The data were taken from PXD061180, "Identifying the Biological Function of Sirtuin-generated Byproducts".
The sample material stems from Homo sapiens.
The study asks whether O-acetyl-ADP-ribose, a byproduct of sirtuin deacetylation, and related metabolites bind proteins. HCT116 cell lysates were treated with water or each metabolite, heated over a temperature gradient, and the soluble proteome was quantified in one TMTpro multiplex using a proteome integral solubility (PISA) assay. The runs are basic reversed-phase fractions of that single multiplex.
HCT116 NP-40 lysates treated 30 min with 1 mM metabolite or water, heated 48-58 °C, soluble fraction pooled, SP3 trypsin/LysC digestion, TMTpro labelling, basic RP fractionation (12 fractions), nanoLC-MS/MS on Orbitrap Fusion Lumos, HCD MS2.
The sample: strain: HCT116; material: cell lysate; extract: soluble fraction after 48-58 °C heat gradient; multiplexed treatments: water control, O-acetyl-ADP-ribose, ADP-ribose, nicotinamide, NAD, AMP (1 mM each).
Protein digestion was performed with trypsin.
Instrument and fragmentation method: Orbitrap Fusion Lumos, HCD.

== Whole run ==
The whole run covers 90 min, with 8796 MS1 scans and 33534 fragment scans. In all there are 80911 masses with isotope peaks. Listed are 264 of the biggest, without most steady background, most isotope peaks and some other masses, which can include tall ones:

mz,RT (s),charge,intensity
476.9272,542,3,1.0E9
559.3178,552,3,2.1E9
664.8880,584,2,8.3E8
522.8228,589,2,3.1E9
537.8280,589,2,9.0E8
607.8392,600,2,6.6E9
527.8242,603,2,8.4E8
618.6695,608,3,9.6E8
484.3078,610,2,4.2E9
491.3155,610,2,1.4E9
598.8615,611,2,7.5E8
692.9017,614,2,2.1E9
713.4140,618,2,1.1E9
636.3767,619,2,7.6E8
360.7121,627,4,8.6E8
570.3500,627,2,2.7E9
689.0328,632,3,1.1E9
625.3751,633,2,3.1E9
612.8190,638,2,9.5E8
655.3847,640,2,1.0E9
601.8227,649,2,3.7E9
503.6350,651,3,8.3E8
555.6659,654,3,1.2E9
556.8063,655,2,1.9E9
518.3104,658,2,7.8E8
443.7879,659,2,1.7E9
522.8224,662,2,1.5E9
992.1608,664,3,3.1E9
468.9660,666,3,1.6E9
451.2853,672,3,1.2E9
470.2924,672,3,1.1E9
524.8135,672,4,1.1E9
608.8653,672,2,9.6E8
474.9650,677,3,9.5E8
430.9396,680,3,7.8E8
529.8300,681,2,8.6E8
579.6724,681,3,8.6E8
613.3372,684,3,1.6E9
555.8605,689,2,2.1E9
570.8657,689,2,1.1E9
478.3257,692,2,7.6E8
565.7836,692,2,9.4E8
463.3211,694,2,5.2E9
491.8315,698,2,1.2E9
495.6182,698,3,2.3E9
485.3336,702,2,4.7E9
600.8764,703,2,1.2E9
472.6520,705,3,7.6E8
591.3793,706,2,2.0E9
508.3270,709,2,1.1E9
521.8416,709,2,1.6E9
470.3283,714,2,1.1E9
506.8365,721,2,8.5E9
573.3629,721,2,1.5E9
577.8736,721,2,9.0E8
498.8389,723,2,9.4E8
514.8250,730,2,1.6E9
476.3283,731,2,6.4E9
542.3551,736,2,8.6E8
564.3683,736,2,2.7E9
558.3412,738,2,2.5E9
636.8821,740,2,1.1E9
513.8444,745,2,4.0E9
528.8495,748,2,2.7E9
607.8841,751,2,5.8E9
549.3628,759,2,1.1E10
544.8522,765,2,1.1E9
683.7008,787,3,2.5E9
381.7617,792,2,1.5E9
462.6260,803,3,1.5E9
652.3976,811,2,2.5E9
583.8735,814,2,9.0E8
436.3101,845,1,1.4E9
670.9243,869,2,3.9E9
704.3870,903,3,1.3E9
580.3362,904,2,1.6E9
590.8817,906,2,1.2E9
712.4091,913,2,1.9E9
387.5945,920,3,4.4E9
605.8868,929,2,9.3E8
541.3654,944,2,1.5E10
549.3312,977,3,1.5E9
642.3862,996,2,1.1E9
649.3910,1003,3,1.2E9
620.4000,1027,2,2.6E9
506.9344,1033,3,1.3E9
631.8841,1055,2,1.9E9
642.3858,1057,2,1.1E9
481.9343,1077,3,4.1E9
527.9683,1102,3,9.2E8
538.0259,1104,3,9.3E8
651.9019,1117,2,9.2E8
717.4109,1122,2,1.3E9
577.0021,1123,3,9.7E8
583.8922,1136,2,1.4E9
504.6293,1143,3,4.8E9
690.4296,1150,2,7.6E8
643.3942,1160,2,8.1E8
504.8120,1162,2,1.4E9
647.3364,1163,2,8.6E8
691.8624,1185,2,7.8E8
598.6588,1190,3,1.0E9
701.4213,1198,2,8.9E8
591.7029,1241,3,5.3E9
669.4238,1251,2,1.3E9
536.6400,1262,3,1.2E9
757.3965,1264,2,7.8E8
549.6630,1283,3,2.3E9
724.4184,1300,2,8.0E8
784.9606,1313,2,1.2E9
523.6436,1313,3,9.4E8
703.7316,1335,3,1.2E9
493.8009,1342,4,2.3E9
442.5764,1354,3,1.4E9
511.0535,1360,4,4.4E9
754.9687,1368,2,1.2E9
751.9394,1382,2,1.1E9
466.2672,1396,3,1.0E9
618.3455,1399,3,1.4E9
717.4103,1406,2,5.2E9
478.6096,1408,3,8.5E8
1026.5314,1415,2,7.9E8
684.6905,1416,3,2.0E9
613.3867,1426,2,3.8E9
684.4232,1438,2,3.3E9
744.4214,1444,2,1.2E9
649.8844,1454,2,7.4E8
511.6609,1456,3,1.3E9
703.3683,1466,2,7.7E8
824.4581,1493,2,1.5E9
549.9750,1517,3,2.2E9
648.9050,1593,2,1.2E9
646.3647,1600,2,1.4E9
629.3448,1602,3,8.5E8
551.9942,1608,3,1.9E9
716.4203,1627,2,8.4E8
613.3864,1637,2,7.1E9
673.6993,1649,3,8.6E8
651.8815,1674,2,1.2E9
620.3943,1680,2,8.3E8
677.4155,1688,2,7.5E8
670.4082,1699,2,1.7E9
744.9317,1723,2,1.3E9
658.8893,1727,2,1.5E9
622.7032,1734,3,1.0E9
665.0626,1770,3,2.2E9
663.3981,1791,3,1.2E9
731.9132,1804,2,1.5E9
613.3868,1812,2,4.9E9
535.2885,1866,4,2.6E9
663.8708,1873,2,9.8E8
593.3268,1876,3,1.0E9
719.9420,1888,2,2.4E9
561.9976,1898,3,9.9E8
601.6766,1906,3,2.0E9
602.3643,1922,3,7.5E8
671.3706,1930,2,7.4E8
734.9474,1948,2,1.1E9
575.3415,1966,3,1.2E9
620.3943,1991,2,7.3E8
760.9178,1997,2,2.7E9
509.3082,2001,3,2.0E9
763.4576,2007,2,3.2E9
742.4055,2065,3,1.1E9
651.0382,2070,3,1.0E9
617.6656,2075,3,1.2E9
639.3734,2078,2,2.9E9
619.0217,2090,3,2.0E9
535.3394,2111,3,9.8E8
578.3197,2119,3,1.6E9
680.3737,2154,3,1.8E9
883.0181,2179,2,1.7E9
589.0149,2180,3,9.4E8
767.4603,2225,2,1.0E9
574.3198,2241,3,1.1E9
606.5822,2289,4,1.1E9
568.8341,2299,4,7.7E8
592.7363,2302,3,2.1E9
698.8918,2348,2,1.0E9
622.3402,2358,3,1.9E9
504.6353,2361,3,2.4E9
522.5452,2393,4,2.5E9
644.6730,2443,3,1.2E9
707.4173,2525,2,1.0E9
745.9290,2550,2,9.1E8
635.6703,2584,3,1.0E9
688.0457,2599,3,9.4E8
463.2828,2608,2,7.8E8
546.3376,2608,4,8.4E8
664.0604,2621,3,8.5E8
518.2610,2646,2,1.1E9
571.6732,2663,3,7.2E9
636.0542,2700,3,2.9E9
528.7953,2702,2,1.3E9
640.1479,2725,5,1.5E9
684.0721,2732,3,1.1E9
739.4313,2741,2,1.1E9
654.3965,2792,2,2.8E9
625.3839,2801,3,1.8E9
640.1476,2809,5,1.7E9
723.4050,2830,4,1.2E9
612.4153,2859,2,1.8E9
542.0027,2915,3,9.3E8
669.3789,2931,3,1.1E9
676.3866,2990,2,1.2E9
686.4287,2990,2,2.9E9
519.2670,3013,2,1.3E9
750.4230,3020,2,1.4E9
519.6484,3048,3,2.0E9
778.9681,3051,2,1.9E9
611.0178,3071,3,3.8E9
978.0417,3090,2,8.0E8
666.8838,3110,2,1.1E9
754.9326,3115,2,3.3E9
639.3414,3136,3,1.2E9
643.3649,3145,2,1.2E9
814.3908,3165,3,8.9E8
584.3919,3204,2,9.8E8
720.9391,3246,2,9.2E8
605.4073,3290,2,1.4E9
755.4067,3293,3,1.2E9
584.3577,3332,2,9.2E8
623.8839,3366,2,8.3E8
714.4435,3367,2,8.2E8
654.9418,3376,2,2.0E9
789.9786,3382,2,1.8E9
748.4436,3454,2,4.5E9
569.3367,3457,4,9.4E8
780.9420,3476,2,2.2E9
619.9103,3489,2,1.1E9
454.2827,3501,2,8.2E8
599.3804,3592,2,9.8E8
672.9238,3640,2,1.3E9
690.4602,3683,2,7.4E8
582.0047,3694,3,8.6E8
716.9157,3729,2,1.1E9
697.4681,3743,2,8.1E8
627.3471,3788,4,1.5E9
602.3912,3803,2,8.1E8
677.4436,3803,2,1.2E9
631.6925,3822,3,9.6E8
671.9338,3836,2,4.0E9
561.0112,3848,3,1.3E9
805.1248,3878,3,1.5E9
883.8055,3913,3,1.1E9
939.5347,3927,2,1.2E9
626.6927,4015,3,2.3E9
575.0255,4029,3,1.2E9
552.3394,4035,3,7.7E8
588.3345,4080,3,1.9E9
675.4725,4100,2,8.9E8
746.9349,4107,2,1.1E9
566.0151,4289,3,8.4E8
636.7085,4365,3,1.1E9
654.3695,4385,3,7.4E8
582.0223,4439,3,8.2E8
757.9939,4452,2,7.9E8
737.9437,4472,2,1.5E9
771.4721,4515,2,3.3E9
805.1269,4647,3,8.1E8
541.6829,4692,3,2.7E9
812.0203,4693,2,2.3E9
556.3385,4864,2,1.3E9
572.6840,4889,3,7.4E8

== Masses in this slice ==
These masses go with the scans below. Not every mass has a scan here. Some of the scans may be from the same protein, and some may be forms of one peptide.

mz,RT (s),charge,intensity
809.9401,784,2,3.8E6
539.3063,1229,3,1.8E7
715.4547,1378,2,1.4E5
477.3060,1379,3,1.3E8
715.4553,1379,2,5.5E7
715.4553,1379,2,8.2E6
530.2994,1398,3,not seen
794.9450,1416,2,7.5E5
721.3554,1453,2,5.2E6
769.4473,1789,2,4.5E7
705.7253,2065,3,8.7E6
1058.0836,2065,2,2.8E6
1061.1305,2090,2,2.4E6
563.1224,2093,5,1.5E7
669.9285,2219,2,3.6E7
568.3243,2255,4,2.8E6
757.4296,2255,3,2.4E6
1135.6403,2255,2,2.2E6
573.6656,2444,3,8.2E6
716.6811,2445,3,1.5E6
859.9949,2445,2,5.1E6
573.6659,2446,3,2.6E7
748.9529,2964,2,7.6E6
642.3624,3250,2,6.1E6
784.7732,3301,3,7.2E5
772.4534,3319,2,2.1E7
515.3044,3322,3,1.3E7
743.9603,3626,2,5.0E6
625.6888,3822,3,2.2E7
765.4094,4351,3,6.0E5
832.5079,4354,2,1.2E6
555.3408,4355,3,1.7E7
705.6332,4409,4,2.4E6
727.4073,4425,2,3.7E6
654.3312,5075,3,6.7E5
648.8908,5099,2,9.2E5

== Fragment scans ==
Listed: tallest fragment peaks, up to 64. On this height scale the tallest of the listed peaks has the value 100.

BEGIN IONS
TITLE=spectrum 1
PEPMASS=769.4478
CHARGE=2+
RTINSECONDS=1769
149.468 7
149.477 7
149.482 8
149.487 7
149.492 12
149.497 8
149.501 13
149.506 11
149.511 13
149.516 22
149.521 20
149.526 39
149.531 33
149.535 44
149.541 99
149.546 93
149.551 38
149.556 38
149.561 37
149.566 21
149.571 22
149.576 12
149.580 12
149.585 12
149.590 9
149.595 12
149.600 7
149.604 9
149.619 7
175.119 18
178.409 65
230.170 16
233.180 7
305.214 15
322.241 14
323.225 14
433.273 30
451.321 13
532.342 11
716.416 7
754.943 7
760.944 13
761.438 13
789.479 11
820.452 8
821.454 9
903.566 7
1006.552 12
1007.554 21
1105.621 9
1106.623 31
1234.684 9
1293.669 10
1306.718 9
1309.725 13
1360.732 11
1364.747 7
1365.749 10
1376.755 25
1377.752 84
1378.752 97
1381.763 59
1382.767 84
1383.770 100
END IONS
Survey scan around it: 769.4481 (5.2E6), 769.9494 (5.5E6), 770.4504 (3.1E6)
Labelled peaks:
433.27	b1
175.12	y1
305.21	cleaved tag
1006.55	y10
532.34	b2
789.48	b5
1105.62	y11
820.45	y8
Putative peptide: (tmtpro)-QVSVALSSSSIR (likely)

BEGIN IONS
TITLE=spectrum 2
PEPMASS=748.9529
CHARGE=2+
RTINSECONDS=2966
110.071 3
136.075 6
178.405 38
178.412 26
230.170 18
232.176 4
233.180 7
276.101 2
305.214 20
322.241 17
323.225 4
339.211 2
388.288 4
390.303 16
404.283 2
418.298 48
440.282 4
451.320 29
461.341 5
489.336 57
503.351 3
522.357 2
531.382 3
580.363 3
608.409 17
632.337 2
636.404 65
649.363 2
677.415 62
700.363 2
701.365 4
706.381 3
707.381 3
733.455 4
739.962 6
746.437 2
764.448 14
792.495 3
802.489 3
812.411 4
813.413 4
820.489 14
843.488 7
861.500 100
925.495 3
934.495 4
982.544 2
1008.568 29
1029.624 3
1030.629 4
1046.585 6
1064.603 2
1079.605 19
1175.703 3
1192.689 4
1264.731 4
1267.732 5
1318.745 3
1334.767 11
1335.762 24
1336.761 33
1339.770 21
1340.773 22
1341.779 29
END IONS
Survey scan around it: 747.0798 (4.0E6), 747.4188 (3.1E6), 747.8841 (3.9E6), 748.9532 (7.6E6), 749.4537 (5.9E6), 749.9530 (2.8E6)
Labelled peaks:
861.50	y5
636.40	b3
677.42	y3
489.34	b2
418.30	b1
451.32	y1
1008.57	y6
305.21	cleaved tag
1079.61	y7
608.41	a3
390.30	a1
820.49	b5
764.45	y4
843.49	y5-H2O
1046.59	b7
461.34	a2
733.46	b4
580.36	y2
792.50	a5
746.44	y4-H2O
Putative peptide: (tmtpro)-LAFPSPEK(tmtpro) (confident)

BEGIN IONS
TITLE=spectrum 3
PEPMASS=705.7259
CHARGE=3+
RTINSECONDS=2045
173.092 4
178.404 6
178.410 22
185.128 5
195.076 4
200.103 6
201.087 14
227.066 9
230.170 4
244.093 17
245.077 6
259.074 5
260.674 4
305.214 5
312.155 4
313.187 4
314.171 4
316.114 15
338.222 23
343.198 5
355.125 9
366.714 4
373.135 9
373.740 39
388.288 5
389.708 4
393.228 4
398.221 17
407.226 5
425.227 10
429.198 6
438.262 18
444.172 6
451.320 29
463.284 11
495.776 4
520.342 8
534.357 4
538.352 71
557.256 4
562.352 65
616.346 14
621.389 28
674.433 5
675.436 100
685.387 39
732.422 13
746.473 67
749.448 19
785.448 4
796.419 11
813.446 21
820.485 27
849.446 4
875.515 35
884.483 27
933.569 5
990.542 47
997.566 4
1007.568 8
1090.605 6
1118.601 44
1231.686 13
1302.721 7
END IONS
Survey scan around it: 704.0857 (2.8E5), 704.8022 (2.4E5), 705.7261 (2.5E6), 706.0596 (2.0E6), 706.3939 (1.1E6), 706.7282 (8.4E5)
Labelled peaks:
675.44	b4
538.35	y2
746.47	b5
562.35	b3
990.54	b7
1118.60	b8
685.39	y3
875.52	b6
451.32	y1
621.39	y3-CH4SO
820.49	y5-CH4SO
884.48	y5
813.45	y4
749.45	y4-CH4SO
244.09	int(DQ)
398.22	y4-H2O++
316.11	int(AED)
201.09	int(AE)
1231.69	b9
796.42	y4-NH3
463.28	b2
355.13	int(EDQ-H2O)
373.14	int(EDQ)
227.07	int(ED-H2O)
520.34	y2-H2O
1302.72	b10
429.20	int(LAED)
444.17	int(AEDQ)
200.10	int(AQ)
1090.61	a8
245.08	int(ED)
185.13	int(LA)
407.23	y4++
343.20	y3++
305.21	cleaved tag
933.57	y6-CH4SO
534.36	a3
313.19	int(QLA)
260.67	y2-H2O++
173.09	int(AE-CO)
314.17	int(LAE)
997.57	y6
Putative peptide: (tmtpro)-GTVLAEDQLAQM(ox)SK(tmtpro) (confident)

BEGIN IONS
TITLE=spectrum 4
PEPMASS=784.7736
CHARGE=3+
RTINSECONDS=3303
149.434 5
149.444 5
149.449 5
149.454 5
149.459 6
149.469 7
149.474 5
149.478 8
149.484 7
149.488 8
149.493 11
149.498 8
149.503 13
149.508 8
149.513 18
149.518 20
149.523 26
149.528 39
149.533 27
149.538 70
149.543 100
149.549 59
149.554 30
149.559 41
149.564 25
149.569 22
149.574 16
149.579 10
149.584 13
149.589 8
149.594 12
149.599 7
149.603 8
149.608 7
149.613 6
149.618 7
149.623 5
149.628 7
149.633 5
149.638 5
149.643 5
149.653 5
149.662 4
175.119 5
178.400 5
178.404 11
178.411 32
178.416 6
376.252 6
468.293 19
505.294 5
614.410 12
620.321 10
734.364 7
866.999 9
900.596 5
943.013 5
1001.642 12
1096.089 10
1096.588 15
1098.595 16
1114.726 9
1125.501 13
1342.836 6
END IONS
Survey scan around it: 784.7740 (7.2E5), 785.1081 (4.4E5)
Labelled peaks:
468.29	y4
1125.50	b7
614.41	y8++
1001.64	y6
620.32	b3
1114.73	y7
867.00	y12++
734.36	b4
1342.84	y9
376.25	b1
505.29	b2
943.01	b11++
175.12	y1
900.60	y5
Putative peptide: (tmtpro)-AEDNFEDIITK(tmtpro)PPVR (probable)

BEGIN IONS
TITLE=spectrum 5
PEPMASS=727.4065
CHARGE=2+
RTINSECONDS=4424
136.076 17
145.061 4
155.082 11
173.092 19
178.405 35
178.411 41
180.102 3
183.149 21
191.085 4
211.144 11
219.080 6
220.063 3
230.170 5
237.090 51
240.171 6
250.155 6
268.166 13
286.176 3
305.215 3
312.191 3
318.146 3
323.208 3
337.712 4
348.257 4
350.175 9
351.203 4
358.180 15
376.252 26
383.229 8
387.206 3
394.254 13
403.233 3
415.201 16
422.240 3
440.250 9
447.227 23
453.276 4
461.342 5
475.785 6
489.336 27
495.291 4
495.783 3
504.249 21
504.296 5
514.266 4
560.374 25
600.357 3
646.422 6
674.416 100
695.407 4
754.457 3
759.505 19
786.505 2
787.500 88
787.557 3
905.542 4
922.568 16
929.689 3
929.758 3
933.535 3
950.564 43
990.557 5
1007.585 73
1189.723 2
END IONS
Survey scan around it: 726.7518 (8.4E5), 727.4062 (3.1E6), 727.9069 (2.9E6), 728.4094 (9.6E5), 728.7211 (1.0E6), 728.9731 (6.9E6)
Labelled peaks:
674.42	b4
787.50	b5
1007.59	b7
237.09	y2
950.56	b6
489.34	b2
376.25	b1
560.37	b3
447.23	y4
504.25	y5
183.15	int(PL-CO)
173.09	y2-CH4SO
759.51	a5
136.08	immonium Y
415.20	int(GPLM(ox))
922.57	a6
358.18	int(PLM(ox))
268.17	int(GPL)
155.08	int(GP)
211.14	int(PL)
350.18	y3
440.25	y5-CH4SO
383.23	y4-CH4SO
646.42	a4
219.08	y2-H2O
990.56	b7-NH3
461.34	a2
348.26	a1
695.41	p-CH4SO++
305.22	cleaved tag
933.54	b6-NH3
318.15	int(YGP)
286.18	y3-CH4SO
Putative peptide: (tmtpro)-AIANLYGPLM(ox)A (confident)

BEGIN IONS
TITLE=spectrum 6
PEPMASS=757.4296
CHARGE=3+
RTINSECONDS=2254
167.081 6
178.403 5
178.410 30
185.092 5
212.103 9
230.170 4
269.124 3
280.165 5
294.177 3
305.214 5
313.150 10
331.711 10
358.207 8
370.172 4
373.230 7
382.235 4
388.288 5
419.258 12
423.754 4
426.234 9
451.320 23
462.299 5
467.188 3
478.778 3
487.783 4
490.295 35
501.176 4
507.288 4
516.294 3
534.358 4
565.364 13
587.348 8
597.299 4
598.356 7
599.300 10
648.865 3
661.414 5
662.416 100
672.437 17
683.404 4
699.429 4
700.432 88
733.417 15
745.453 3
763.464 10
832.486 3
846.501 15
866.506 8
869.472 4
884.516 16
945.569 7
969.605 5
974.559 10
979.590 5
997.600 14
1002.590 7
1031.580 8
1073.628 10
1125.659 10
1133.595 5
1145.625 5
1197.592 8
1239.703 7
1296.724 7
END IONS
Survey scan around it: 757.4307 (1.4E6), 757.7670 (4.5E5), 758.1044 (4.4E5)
Labelled peaks:
662.42	y3
700.43	b4
490.30	b2
451.32	y1
672.44	a4
884.52	b6
997.60	b7
565.36	y2
419.26	b1
1125.66	b8
763.46	y4
331.71	y3++
974.56	y6
313.15	int(PNT)
426.23	int(PSLQ)
212.10	int(PN)
866.51	b6-H2O
587.35	b3
1031.58	y7
1296.72	b10
373.23	y4-H2O++
1239.70	b9
167.08	int(PS-H2O)
305.21	cleaved tag
979.59	b7-H2O
185.09	int(PS)
1145.63	y8
969.61	a7
462.30	a2
487.78	y6++
507.29	y7-H2O++
370.17	int(GPNT)
382.24	y4++
683.40	b4-NH3
597.30	int(PSLQNG)
745.45	y4-H2O
269.12	int(NGP)
516.29	y7++
478.78	y6-H2O++
Putative peptide: (tmtpro)-NAPLPSLQNGPNTPNK(tmtpro) (confident)

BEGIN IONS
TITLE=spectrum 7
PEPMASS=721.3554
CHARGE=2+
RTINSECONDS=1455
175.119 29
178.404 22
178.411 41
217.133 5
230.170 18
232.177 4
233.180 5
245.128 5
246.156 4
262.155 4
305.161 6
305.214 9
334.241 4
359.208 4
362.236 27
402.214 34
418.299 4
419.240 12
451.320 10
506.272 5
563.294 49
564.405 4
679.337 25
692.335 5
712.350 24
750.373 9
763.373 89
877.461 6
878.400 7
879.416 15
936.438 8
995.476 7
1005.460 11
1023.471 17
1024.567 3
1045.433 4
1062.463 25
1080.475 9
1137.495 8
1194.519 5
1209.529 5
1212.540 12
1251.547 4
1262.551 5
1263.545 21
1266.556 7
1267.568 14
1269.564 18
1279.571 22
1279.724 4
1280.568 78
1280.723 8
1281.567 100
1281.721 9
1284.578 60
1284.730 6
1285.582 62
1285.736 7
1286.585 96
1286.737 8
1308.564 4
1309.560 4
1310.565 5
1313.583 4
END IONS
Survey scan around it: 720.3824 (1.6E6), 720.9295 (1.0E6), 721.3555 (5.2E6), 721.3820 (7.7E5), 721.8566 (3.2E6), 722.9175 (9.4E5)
Labelled peaks:
763.37	y7
563.29	y5
402.21	y3-NH3
175.12	y1
362.24	b1
679.34	b3
1062.46	y9-H2O
712.35	p-H2O++
1023.47	b7
879.42	b5
419.24	y3
1005.46	b7-H2O
1080.48	y9
305.21	cleaved tag
750.37	b4
936.44	b6
995.48	a7
878.40	y8
305.16	y2-NH3
692.34	y6
506.27	y4
334.24	a1
Putative peptide: (tmtpro)-GW(ox)DAEGSPFR (probable)

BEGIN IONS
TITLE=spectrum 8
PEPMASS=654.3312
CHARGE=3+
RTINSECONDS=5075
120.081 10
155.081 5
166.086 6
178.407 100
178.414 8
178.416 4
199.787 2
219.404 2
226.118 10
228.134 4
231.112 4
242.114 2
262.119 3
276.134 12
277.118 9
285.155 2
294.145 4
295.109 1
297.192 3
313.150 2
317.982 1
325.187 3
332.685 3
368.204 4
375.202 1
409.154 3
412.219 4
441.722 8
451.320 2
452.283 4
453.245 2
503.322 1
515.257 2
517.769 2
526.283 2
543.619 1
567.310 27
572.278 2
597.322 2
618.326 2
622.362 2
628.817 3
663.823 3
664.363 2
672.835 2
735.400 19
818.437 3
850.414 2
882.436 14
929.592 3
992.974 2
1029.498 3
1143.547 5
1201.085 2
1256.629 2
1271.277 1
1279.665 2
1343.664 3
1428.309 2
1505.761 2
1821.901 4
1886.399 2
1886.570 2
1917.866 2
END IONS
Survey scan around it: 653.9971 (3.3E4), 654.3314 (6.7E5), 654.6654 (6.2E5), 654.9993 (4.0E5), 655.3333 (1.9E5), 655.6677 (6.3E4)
Labelled peaks:
567.31	b2
735.40	b4
882.44	b5
276.13	y2-H2O
226.12	int(PGA)
120.08	immonium F
277.12	y2-NH3
166.09	y1
1143.55	b7
452.28	b1
228.13	int(GAV)
294.15	y2
412.22	int(NISP)
1343.66	b9
409.15	int(M(ox)FN)
325.19	int(PGAV)
818.44	y8
1029.50	b6
313.15	int(SPGA)
664.36	b3
1279.67	b9-CH4SO
618.33	y6
242.11	int(SPG)
1256.63	b8
453.25	int(PGAVQ)
375.20	y3-H2O
Putative peptide: (tmtpro)-FDPAM(ox)FNISPGAVQF (confident)

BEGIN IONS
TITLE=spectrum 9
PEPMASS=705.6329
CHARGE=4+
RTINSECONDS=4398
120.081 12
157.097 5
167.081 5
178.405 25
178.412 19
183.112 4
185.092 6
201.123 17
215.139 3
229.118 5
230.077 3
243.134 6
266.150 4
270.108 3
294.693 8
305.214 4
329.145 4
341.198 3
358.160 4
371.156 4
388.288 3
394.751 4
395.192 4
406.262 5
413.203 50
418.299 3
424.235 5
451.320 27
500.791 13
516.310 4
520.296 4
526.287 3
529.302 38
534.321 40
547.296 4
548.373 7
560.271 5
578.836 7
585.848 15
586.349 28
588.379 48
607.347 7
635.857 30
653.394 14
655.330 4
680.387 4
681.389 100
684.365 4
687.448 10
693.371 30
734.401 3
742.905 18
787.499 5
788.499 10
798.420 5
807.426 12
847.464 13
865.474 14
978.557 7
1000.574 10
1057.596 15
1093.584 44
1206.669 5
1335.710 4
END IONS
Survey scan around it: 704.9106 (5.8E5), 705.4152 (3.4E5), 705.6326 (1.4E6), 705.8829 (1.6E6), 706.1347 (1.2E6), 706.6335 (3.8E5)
Labelled peaks:
681.39	b3
413.20	int(PSLD)
588.38	y2
1093.58	b7
534.32	b2
529.30	y7++
693.37	y11++
635.86	y10++
451.32	y1
742.91	y12++
201.12	int(SL)
1057.60	y7
653.39	a3
865.47	b5
500.79	y6++
847.46	b5-H2O
807.43	y13++
120.08	immonium F
788.50	y4
1000.57	y6
687.45	y3
294.69	y2++
578.84	y8++
607.35	y9++
978.56	b6
243.13	int(IE)
185.09	int(PS)
229.12	int(LD)
798.42	y13-H2O++
406.26	b1
167.08	int(PS-H2O)
157.10	int(GV)
1206.67	b8
520.30	y7-H2O++
655.33	int(PSLDIE)
358.16	int(DIE)
1335.71	b9
329.15	int(VDGG)
394.75	y4++
305.21	cleaved tag
684.37	y11-H2O++
371.16	int(GPDT)
516.31	b2-H2O
183.11	int(SL-H2O)
230.08	int(DGG)
270.11	int(GPD)
215.14	int(IE-CO)
526.29	int(PSLDI)
Putative peptide: (tmtpro)-TQFPSLDIEVDGGVGPDTVHK(tmtpro) (confident)

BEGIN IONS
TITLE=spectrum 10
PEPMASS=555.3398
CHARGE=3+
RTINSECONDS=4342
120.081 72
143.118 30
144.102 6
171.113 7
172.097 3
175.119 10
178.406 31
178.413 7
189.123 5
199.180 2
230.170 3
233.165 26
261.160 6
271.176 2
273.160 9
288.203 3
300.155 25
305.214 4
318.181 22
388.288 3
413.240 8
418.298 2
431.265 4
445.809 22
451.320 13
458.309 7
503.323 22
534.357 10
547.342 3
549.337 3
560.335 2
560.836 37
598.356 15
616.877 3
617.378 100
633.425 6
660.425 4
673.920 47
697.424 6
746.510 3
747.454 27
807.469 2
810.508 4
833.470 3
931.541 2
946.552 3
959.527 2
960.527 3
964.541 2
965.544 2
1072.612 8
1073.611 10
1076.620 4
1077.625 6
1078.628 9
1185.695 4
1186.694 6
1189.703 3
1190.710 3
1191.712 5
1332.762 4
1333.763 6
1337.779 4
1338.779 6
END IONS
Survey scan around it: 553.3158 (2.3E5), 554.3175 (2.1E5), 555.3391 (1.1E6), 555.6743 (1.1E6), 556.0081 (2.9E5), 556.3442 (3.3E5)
Labelled peaks:
617.38	y8++
120.08	immonium F
673.92	y9++
560.84	y7++
143.12	a2
747.45	y10++
233.17	int(LF-CO)
318.18	b3
503.32	y6++
445.81	y5++
175.12	y1
171.11	b2
458.31	y4
261.16	int(LF)
305.21	cleaved tag
431.27	b4
288.20	y2
549.34	p-H2O+++
271.18	y2-NH3
Putative peptide: GLFIIDDK(tmtpro)GILR (confident)

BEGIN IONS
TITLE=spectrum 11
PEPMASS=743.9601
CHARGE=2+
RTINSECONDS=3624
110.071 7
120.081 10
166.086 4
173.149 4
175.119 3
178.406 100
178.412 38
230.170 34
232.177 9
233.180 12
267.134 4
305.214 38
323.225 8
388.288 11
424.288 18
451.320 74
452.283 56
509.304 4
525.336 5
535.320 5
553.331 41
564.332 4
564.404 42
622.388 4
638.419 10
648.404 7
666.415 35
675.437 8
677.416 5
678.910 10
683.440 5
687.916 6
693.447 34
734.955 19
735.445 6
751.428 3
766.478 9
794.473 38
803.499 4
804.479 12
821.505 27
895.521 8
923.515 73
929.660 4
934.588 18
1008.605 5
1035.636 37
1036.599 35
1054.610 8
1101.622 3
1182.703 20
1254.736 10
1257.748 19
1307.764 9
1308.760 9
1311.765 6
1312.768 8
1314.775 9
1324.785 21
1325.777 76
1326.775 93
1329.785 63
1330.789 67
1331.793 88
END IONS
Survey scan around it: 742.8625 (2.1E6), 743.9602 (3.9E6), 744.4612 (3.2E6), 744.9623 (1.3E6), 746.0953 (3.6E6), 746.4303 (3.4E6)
Labelled peaks:
451.32	y1
923.52	b5
452.28	b1
564.40	y2
553.33	b2
794.47	b4
305.21	cleaved tag
1035.64	y6
666.42	b3
1036.60	b6
693.45	y3
821.51	y4
734.96	p-H2O++
424.29	a1
934.59	y5
804.48	y4-NH3
638.42	a3
120.08	immonium F
766.48	a4
675.44	y3-H2O
895.52	a5
648.40	b3-H2O
735.45	p-NH3++
1008.61	a6
535.32	b2-H2O
525.34	a2
803.50	y4-H2O
Putative peptide: (tmtpro)-FTLQELK(tmtpro) (confident)

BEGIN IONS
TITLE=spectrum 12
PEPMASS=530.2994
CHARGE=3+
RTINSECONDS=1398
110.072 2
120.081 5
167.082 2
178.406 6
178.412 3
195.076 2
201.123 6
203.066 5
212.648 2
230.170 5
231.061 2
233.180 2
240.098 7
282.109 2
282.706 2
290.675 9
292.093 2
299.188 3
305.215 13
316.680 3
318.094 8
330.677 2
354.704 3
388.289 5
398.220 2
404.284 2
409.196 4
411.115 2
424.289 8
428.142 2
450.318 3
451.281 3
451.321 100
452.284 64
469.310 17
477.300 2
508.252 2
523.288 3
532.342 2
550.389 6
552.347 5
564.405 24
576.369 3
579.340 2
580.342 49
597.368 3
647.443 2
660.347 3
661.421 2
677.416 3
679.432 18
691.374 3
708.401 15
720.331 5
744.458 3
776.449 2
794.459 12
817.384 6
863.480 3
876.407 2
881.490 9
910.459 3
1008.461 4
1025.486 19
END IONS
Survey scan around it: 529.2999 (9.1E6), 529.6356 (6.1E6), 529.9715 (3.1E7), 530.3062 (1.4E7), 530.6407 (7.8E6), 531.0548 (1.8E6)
Labelled peaks:
451.32	y1
452.28	b1
580.34	b2
564.41	y2
1025.49	b6
679.43	y3
708.40	b3
305.22	cleaved tag
794.46	y4
881.49	y5
424.29	a1
318.09	int(SDD)
552.35	a2
120.08	immonium F
203.07	int(SD)
1008.46	b6-NH3
910.46	b5
863.48	y5-H2O
691.37	b3-NH3
231.06	int(DD)
776.45	y4-H2O
661.42	y3-H2O
282.71	y2++
Putative peptide: (tmtpro)-FQQSDDLK(tmtpro) (confident)
Looks chimeric with: (tmtpro)-MSHLPPDFEGR, charge 3, m/z 530.61; its peaks: y4 508.25, b2 523.29, b3 660.35, y6 720.33, y7 817.38

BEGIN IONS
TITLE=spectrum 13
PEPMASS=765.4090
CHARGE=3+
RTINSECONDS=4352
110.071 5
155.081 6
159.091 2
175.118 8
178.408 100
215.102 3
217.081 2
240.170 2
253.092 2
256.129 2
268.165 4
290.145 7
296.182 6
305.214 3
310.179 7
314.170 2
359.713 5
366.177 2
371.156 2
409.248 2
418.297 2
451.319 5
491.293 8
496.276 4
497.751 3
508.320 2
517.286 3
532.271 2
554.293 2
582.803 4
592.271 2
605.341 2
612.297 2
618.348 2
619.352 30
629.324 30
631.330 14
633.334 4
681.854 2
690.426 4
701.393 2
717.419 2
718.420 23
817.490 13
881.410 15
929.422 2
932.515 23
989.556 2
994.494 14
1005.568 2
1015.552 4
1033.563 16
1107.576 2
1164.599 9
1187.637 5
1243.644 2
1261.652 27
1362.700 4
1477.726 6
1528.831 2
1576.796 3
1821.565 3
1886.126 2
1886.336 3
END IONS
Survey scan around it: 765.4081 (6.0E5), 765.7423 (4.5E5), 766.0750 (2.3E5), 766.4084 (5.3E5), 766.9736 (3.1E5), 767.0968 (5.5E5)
Labelled peaks:
619.35	b2
629.32	y5
1261.65	y11
718.42	b3
932.52	b5
1033.56	b6
881.41	y7
631.33	y11++
994.49	y8
817.49	b4
1164.60	y10
175.12	y1
491.29	b1
290.15	y2
1477.73	y13
155.08	int(PG)
110.07	immonium H
1187.64	b8
268.17	int(PGI)
496.28	int(PGILD)
1015.55	b6-H2O
1362.70	y12
690.43	a3
582.80	y10++
633.33	int(PGILDH)
215.10	int(VD)
1576.80	y14
497.75	y8++
305.21	cleaved tag
1528.83	b11
701.39	b3-NH3
554.29	y9++
1107.58	y9
253.09	int(DH)
612.30	y5-NH3
681.85	y12++
1005.57	a6
217.08	int(DT)
1243.64	y11-H2O
532.27	y4
256.13	int(TPG)
371.16	int(DTPG)
159.09	immonium W
314.17	int(VVD)
366.18	int(LDH)
Putative peptide: (tmtpro)-WQVVDTPGILDHPLEDR (confident)

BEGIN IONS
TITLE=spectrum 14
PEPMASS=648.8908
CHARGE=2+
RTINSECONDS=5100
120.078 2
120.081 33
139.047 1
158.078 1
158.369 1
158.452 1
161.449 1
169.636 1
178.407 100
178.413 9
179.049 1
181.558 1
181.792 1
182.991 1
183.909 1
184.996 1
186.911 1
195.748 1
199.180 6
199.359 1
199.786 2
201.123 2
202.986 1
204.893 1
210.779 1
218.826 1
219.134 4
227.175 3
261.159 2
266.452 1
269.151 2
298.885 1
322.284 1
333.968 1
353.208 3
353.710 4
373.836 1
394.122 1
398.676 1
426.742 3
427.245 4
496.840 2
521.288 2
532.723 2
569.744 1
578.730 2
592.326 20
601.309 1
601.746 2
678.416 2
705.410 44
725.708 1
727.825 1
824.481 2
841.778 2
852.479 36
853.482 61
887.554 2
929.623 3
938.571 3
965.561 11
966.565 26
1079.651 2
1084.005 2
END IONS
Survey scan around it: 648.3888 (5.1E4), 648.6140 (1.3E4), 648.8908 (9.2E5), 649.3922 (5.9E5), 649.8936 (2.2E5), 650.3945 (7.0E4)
Labelled peaks:
705.41	b4
852.48	b5
120.08	immonium F
592.33	b3
965.56	b6
219.13	y2
824.48	a5
521.29	b2
201.12	y2-H2O
Putative peptide: (tmtpro)-SEALFLLLS (confident)

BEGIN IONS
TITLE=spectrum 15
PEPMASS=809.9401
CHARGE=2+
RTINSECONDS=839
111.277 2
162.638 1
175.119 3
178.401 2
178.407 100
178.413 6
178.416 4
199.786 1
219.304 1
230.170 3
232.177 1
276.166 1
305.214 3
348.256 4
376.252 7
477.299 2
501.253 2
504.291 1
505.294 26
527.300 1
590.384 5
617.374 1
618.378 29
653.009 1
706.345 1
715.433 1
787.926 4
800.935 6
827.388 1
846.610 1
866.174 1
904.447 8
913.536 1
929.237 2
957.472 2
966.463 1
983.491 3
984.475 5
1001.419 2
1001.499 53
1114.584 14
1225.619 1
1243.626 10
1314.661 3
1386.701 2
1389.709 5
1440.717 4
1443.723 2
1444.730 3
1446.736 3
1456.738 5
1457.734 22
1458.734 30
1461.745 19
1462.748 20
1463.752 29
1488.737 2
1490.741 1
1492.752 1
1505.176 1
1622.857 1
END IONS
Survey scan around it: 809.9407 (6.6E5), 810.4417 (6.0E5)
Labelled peaks:
1001.50	y10
618.38	b3
505.29	b2
1114.58	y11
1243.63	y12
904.45	y9
376.25	b1
800.94	p-H2O++
984.48	y10-NH3
590.38	a3
348.26	a1
305.21	cleaved tag
175.12	y1
983.49	y10-H2O
501.25	y10++
477.30	a2
706.35	y7
715.43	b4
1225.62	y12-H2O
913.54	b6
276.17	y2
Putative peptide: (tmtpro)-AELPPTGTSNATR (confident)

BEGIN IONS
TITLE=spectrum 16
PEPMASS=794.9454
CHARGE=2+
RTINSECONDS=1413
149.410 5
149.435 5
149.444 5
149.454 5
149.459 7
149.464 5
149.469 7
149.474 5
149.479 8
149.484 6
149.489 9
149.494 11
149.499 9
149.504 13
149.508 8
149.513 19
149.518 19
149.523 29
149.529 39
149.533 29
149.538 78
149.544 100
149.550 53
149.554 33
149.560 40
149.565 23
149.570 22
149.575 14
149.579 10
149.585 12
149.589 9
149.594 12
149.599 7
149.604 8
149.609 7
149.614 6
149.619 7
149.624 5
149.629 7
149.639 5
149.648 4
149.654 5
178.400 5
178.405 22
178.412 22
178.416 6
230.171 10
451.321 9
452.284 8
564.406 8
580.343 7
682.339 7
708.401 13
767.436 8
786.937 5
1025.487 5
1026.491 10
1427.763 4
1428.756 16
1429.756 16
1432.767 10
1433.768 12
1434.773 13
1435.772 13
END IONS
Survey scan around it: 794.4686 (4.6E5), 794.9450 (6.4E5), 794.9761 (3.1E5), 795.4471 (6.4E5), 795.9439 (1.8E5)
The same neutral mass as scan 12, at another charge and at about the same time. The peaks in common include that scan's b1, b2, b3, b6, y1 and y2.
Labelled peaks:
708.40	b3
451.32	y1
564.41	y2
452.28	b1
580.34	b2
1025.49	b6
Putative peptide: (tmtpro)-FQQSDDLK(tmtpro) (probable)

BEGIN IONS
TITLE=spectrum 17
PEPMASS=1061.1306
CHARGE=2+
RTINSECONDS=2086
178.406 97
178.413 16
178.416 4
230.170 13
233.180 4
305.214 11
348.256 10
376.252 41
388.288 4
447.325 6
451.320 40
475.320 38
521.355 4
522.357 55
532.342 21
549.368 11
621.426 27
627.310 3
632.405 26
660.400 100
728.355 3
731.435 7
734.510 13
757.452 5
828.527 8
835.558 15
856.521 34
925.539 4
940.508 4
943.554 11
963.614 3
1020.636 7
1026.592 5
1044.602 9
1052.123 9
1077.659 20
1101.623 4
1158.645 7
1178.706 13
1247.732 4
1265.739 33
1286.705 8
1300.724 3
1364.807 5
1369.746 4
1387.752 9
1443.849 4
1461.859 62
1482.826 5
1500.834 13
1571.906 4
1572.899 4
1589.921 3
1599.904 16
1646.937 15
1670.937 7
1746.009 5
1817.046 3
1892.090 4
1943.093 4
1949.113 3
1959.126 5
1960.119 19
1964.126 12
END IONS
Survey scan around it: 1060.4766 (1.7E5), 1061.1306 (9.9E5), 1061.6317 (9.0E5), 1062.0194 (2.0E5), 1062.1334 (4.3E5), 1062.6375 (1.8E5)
Labelled peaks:
660.40	b4
1461.86	y12
522.36	y2
376.25	b1
451.32	y1
475.32	b2
856.52	b6
1265.74	y10
621.43	y3
632.41	a4
532.34	b3
1077.66	y8
1599.90	b14
835.56	y5
1646.94	y14
1178.71	y9
734.51	y4
1500.83	b13
943.55	b7
305.21	cleaved tag
348.26	a1
1044.60	b8
1387.75	b12
1052.12	p-H2O++
828.53	a6
1286.71	b11
1670.94	b15
731.44	y12++
1020.64	y7
1158.65	b10
447.33	a2
1026.59	b8-H2O
1364.81	y11
1746.01	y15
757.45	b5
1482.83	b13-H2O
1247.73	y10-H2O
1443.85	y12-H2O
1572.90	y13-NH3
1369.75	b12-H2O
1101.62	b9
1571.91	y13-H2O
925.54	b7-H2O
963.61	y6
1589.92	y13
Putative peptide: (tmtpro)-AVGQPVSTGGQTLVAK(tmtpro) (confident)

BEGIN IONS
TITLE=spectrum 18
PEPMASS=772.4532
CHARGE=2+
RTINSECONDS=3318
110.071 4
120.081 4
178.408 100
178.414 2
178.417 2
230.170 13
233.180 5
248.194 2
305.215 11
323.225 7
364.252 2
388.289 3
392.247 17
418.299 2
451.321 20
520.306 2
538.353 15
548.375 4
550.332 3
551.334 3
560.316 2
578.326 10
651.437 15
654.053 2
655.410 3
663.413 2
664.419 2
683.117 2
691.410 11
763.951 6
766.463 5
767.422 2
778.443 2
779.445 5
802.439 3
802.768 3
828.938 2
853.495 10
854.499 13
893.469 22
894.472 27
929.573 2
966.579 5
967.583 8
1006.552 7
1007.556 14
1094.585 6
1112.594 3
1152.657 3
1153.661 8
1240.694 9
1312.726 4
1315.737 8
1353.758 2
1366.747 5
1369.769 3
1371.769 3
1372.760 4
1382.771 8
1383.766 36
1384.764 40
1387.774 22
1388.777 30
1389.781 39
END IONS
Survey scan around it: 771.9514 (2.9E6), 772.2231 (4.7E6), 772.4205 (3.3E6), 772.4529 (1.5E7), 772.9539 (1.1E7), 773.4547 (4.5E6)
Labelled peaks:
893.47	b5
451.32	y1
392.25	b1
538.35	y2
651.44	y3
691.41	b3
305.22	cleaved tag
853.50	y5
578.33	b2
1006.55	b6
766.46	y4
966.58	y6
1152.66	y7
550.33	a2
778.44	b4
364.25	a1
560.32	b2-H2O
663.41	a3
Putative peptide: (tmtpro)-SWLSDISK(tmtpro) (confident)

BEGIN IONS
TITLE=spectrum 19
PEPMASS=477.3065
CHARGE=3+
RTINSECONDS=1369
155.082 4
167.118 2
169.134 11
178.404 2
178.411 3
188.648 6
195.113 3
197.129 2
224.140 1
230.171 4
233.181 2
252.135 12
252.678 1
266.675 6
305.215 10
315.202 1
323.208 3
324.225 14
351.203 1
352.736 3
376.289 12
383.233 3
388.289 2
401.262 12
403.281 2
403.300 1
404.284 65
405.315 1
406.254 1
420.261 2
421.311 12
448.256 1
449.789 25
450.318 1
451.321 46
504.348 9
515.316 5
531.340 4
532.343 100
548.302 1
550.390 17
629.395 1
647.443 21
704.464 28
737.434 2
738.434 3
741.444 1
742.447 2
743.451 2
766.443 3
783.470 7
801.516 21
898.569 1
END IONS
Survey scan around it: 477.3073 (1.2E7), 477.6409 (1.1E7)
Labelled peaks:
532.34	b2
404.28	b1
451.32	y1
704.46	y4
449.79	y6++
647.44	y3
801.52	y5
550.39	y2
324.23	y3++
376.29	a1
401.26	y5++
252.14	int(PPG)
169.13	int(PV-CO)
305.22	cleaved tag
504.35	a2
783.47	b5
515.32	b2-NH3
155.08	int(PG)
766.44	b5-NH3
352.74	y4++
195.11	int(PP)
197.13	int(PV)
167.12	int(PP-CO)
351.20	int(PGPV)
629.40	b3
448.26	int(PPGPV)
898.57	y6
Putative peptide: (tmtpro)-VQPPGPVK(tmtpro) (confident)

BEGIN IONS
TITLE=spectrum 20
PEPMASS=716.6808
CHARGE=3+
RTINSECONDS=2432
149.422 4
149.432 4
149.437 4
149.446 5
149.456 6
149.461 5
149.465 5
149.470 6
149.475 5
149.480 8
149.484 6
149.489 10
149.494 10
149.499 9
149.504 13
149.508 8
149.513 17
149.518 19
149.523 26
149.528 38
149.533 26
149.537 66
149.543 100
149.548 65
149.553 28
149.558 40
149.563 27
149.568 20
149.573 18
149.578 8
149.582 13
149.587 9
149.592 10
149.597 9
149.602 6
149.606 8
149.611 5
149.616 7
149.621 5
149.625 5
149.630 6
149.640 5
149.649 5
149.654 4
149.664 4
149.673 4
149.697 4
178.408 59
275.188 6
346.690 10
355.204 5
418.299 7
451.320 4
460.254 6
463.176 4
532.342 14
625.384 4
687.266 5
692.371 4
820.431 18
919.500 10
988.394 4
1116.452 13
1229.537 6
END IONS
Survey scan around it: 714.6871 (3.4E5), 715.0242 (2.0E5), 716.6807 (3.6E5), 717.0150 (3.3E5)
Labelled peaks:
820.43	b4
532.34	b2
1116.45	y10
919.50	b5
418.30	b1
1229.54	y11
687.27	y5
988.39	y8
463.18	y3
692.37	b3
Putative peptide: (tmtpro)-LNC(cam)QVIGASVDSHFC(cam)H (probable)

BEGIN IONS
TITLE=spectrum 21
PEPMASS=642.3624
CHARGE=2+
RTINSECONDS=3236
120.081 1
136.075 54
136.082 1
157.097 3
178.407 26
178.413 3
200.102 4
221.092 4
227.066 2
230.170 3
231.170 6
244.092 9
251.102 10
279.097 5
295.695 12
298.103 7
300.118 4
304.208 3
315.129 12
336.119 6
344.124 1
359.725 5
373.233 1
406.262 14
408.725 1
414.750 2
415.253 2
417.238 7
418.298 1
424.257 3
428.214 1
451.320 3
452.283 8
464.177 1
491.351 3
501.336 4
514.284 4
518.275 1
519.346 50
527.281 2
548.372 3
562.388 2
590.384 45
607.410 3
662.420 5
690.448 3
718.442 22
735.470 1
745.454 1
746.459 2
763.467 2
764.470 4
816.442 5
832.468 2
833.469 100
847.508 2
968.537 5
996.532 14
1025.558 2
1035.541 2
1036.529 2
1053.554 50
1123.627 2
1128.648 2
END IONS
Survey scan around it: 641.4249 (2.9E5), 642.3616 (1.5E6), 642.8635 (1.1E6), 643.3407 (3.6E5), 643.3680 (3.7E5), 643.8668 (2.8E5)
Labelled peaks:
833.47	b5
136.08	immonium Y
519.35	b2
1053.55	b7
590.38	b3
718.44	b4
406.26	b1
996.53	b6
315.13	int(AQD)
251.10	int(DY-CO)
244.09	int(QD)
231.17	y2
336.12	int(DYG)
279.10	int(DY)
816.44	b5-NH3
968.54	a6
221.09	int(YG)
200.10	int(AQ)
501.34	b2-H2O
491.35	a2
157.10	int(GV)
690.45	a4
562.39	a3
1025.56	a7
1036.53	b7-NH3
1035.54	b7-H2O
428.21	int(IAQD)
464.18	int(QDYG)
Putative peptide: (tmtpro)-TIAQDYGVL (confident)

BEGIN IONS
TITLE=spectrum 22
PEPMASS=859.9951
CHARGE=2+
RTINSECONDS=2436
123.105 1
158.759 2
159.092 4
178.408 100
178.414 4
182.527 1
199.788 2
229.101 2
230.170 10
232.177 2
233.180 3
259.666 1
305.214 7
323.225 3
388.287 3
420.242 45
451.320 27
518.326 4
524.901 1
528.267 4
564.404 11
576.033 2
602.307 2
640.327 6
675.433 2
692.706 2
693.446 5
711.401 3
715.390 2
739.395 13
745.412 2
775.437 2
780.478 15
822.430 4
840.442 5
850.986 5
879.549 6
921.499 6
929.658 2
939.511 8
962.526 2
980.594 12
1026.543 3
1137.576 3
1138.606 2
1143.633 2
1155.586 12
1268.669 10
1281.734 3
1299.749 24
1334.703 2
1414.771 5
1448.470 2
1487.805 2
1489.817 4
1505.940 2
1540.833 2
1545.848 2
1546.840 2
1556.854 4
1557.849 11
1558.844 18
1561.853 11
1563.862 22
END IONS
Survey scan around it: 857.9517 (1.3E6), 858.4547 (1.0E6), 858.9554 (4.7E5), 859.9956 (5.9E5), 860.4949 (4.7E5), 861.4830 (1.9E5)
Labelled peaks:
420.24	b1
451.32	y1
1299.75	y9
780.48	y4
739.40	b4
1155.59	b8
980.59	y6
564.40	y2
1268.67	b9
939.51	b6
305.21	cleaved tag
640.33	b3
921.50	b6-H2O
879.55	y5
840.44	b5
850.99	p-H2O++
693.45	y3
822.43	b5-H2O
711.40	a4
1281.73	y9-H2O
1026.54	b7
1137.58	b8-H2O
675.43	y3-H2O
Putative peptide: (tmtpro)-N(deam)GYVTVSEIK(tmtpro) (confident)

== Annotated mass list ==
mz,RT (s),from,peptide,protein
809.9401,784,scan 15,(tmtpro)-AELPPTGTSNATR,MRTFB
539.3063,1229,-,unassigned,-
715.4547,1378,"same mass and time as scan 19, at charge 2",(tmtpro)-VQPPGPVK(tmtpro),NUDCD3
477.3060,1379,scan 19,(tmtpro)-VQPPGPVK(tmtpro),NUDCD3
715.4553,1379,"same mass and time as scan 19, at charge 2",(tmtpro)-VQPPGPVK(tmtpro),NUDCD3
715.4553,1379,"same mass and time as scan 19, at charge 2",(tmtpro)-VQPPGPVK(tmtpro),NUDCD3
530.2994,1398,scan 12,(tmtpro)-FQQSDDLK(tmtpro),OGFOD1
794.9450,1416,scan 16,(tmtpro)-FQQSDDLK(tmtpro),OGFOD1
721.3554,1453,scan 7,(tmtpro)-GW(ox)DAEGSPFR,NUDCD3
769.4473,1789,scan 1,(tmtpro)-QVSVALSSSSIR (uncertain),"NUDCD3, if the peptide is right"
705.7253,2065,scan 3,(tmtpro)-GTVLAEDQLAQM(ox)SK(tmtpro),SNF8
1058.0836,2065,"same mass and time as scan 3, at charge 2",(tmtpro)-GTVLAEDQLAQM(ox)SK(tmtpro),SNF8
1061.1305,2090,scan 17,(tmtpro)-AVGQPVSTGGQTLVAK(tmtpro),MRTFB
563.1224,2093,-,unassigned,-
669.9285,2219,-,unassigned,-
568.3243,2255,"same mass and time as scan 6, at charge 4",(tmtpro)-NAPLPSLQNGPNTPNK(tmtpro),MRTFB
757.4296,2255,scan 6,(tmtpro)-NAPLPSLQNGPNTPNK(tmtpro),MRTFB
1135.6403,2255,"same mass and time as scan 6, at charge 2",(tmtpro)-NAPLPSLQNGPNTPNK(tmtpro),MRTFB
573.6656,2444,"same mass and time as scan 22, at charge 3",(tmtpro)-N(deam)GYVTVSEIK(tmtpro),SNF8
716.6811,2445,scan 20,(tmtpro)-LNC(cam)QVIGASVDSHFC(cam)H,PRDX1
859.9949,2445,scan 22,(tmtpro)-N(deam)GYVTVSEIK(tmtpro),SNF8
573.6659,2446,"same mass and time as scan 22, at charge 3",(tmtpro)-N(deam)GYVTVSEIK(tmtpro),SNF8
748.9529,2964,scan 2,(tmtpro)-LAFPSPEK(tmtpro),RANGAP1
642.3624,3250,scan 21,(tmtpro)-TIAQDYGVL,PRDX1
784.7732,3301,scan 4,(tmtpro)-AEDNFEDIITK(tmtpro)PPVR,DYNC1LI1
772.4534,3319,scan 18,(tmtpro)-SWLSDISK(tmtpro),OGFOD1
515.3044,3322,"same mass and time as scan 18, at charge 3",(tmtpro)-SWLSDISK(tmtpro),OGFOD1
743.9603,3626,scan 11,(tmtpro)-FTLQELK(tmtpro),RANGAP1
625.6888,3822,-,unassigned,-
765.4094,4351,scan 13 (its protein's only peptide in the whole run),(tmtpro)-WQVVDTPGILDHPLEDR,GTPBP4 (rests on one peptide)
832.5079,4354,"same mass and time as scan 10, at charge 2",GLFIIDDK(tmtpro)GILR,PRDX1 (or a close relative)
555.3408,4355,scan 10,GLFIIDDK(tmtpro)GILR,PRDX1 (or a close relative)
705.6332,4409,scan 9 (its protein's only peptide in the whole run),(tmtpro)-TQFPSLDIEVDGGVGPDTVHK(tmtpro),RPE (rests on one peptide)
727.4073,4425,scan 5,(tmtpro)-AIANLYGPLM(ox)A,RANGAP1
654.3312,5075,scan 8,(tmtpro)-FDPAM(ox)FNISPGAVQF,NUDCD3
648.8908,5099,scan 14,(tmtpro)-SEALFLLLS,OGFOD1

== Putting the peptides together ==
- Scans 2, 5 and 11: 3 peptides of Ran GTPase-activating protein 1 (RANGAP1, P46060). These scans cover residues 142-148, 438-445 and 531-541 of its 587 residues.
- Scans 3 and 22: 2 peptides of Vacuolar-sorting protein SNF8 (SNF8, Q96H20). These scans cover residues 25-38 and 190-199 of its 258 residues.
- Scans 6, 15 and 17: 3 peptides of Myocardin-related transcription factor B (MRTFB, Q9ULH7). These scans cover residues 472-484, 649-664 and 829-844 of its 1088 residues.
- Scans 7, 8 and 19: 3 peptides of NudC domain-containing protein 3 (NUDCD3, Q8IVD9). These scans cover residues 133-140, 334-343 and 347-361 of its 361 residues. Scan 1 may belong here too.
- Scans 10, 20 and 21: 3 peptides of Peroxiredoxin-1 (PRDX1, Q06830). These scans cover residues 69-84, 111-119 and 129-140 of its 199 residues. 1 of the peptides could also come from a close relative.
- Scans 12, 14, 16 and 18: 3 peptides of Prolyl 3-hydroxylase OGFOD1 (OGFOD1, Q8N543). These scans cover residues 98-105, 125-132 and 350-358 of its 542 residues.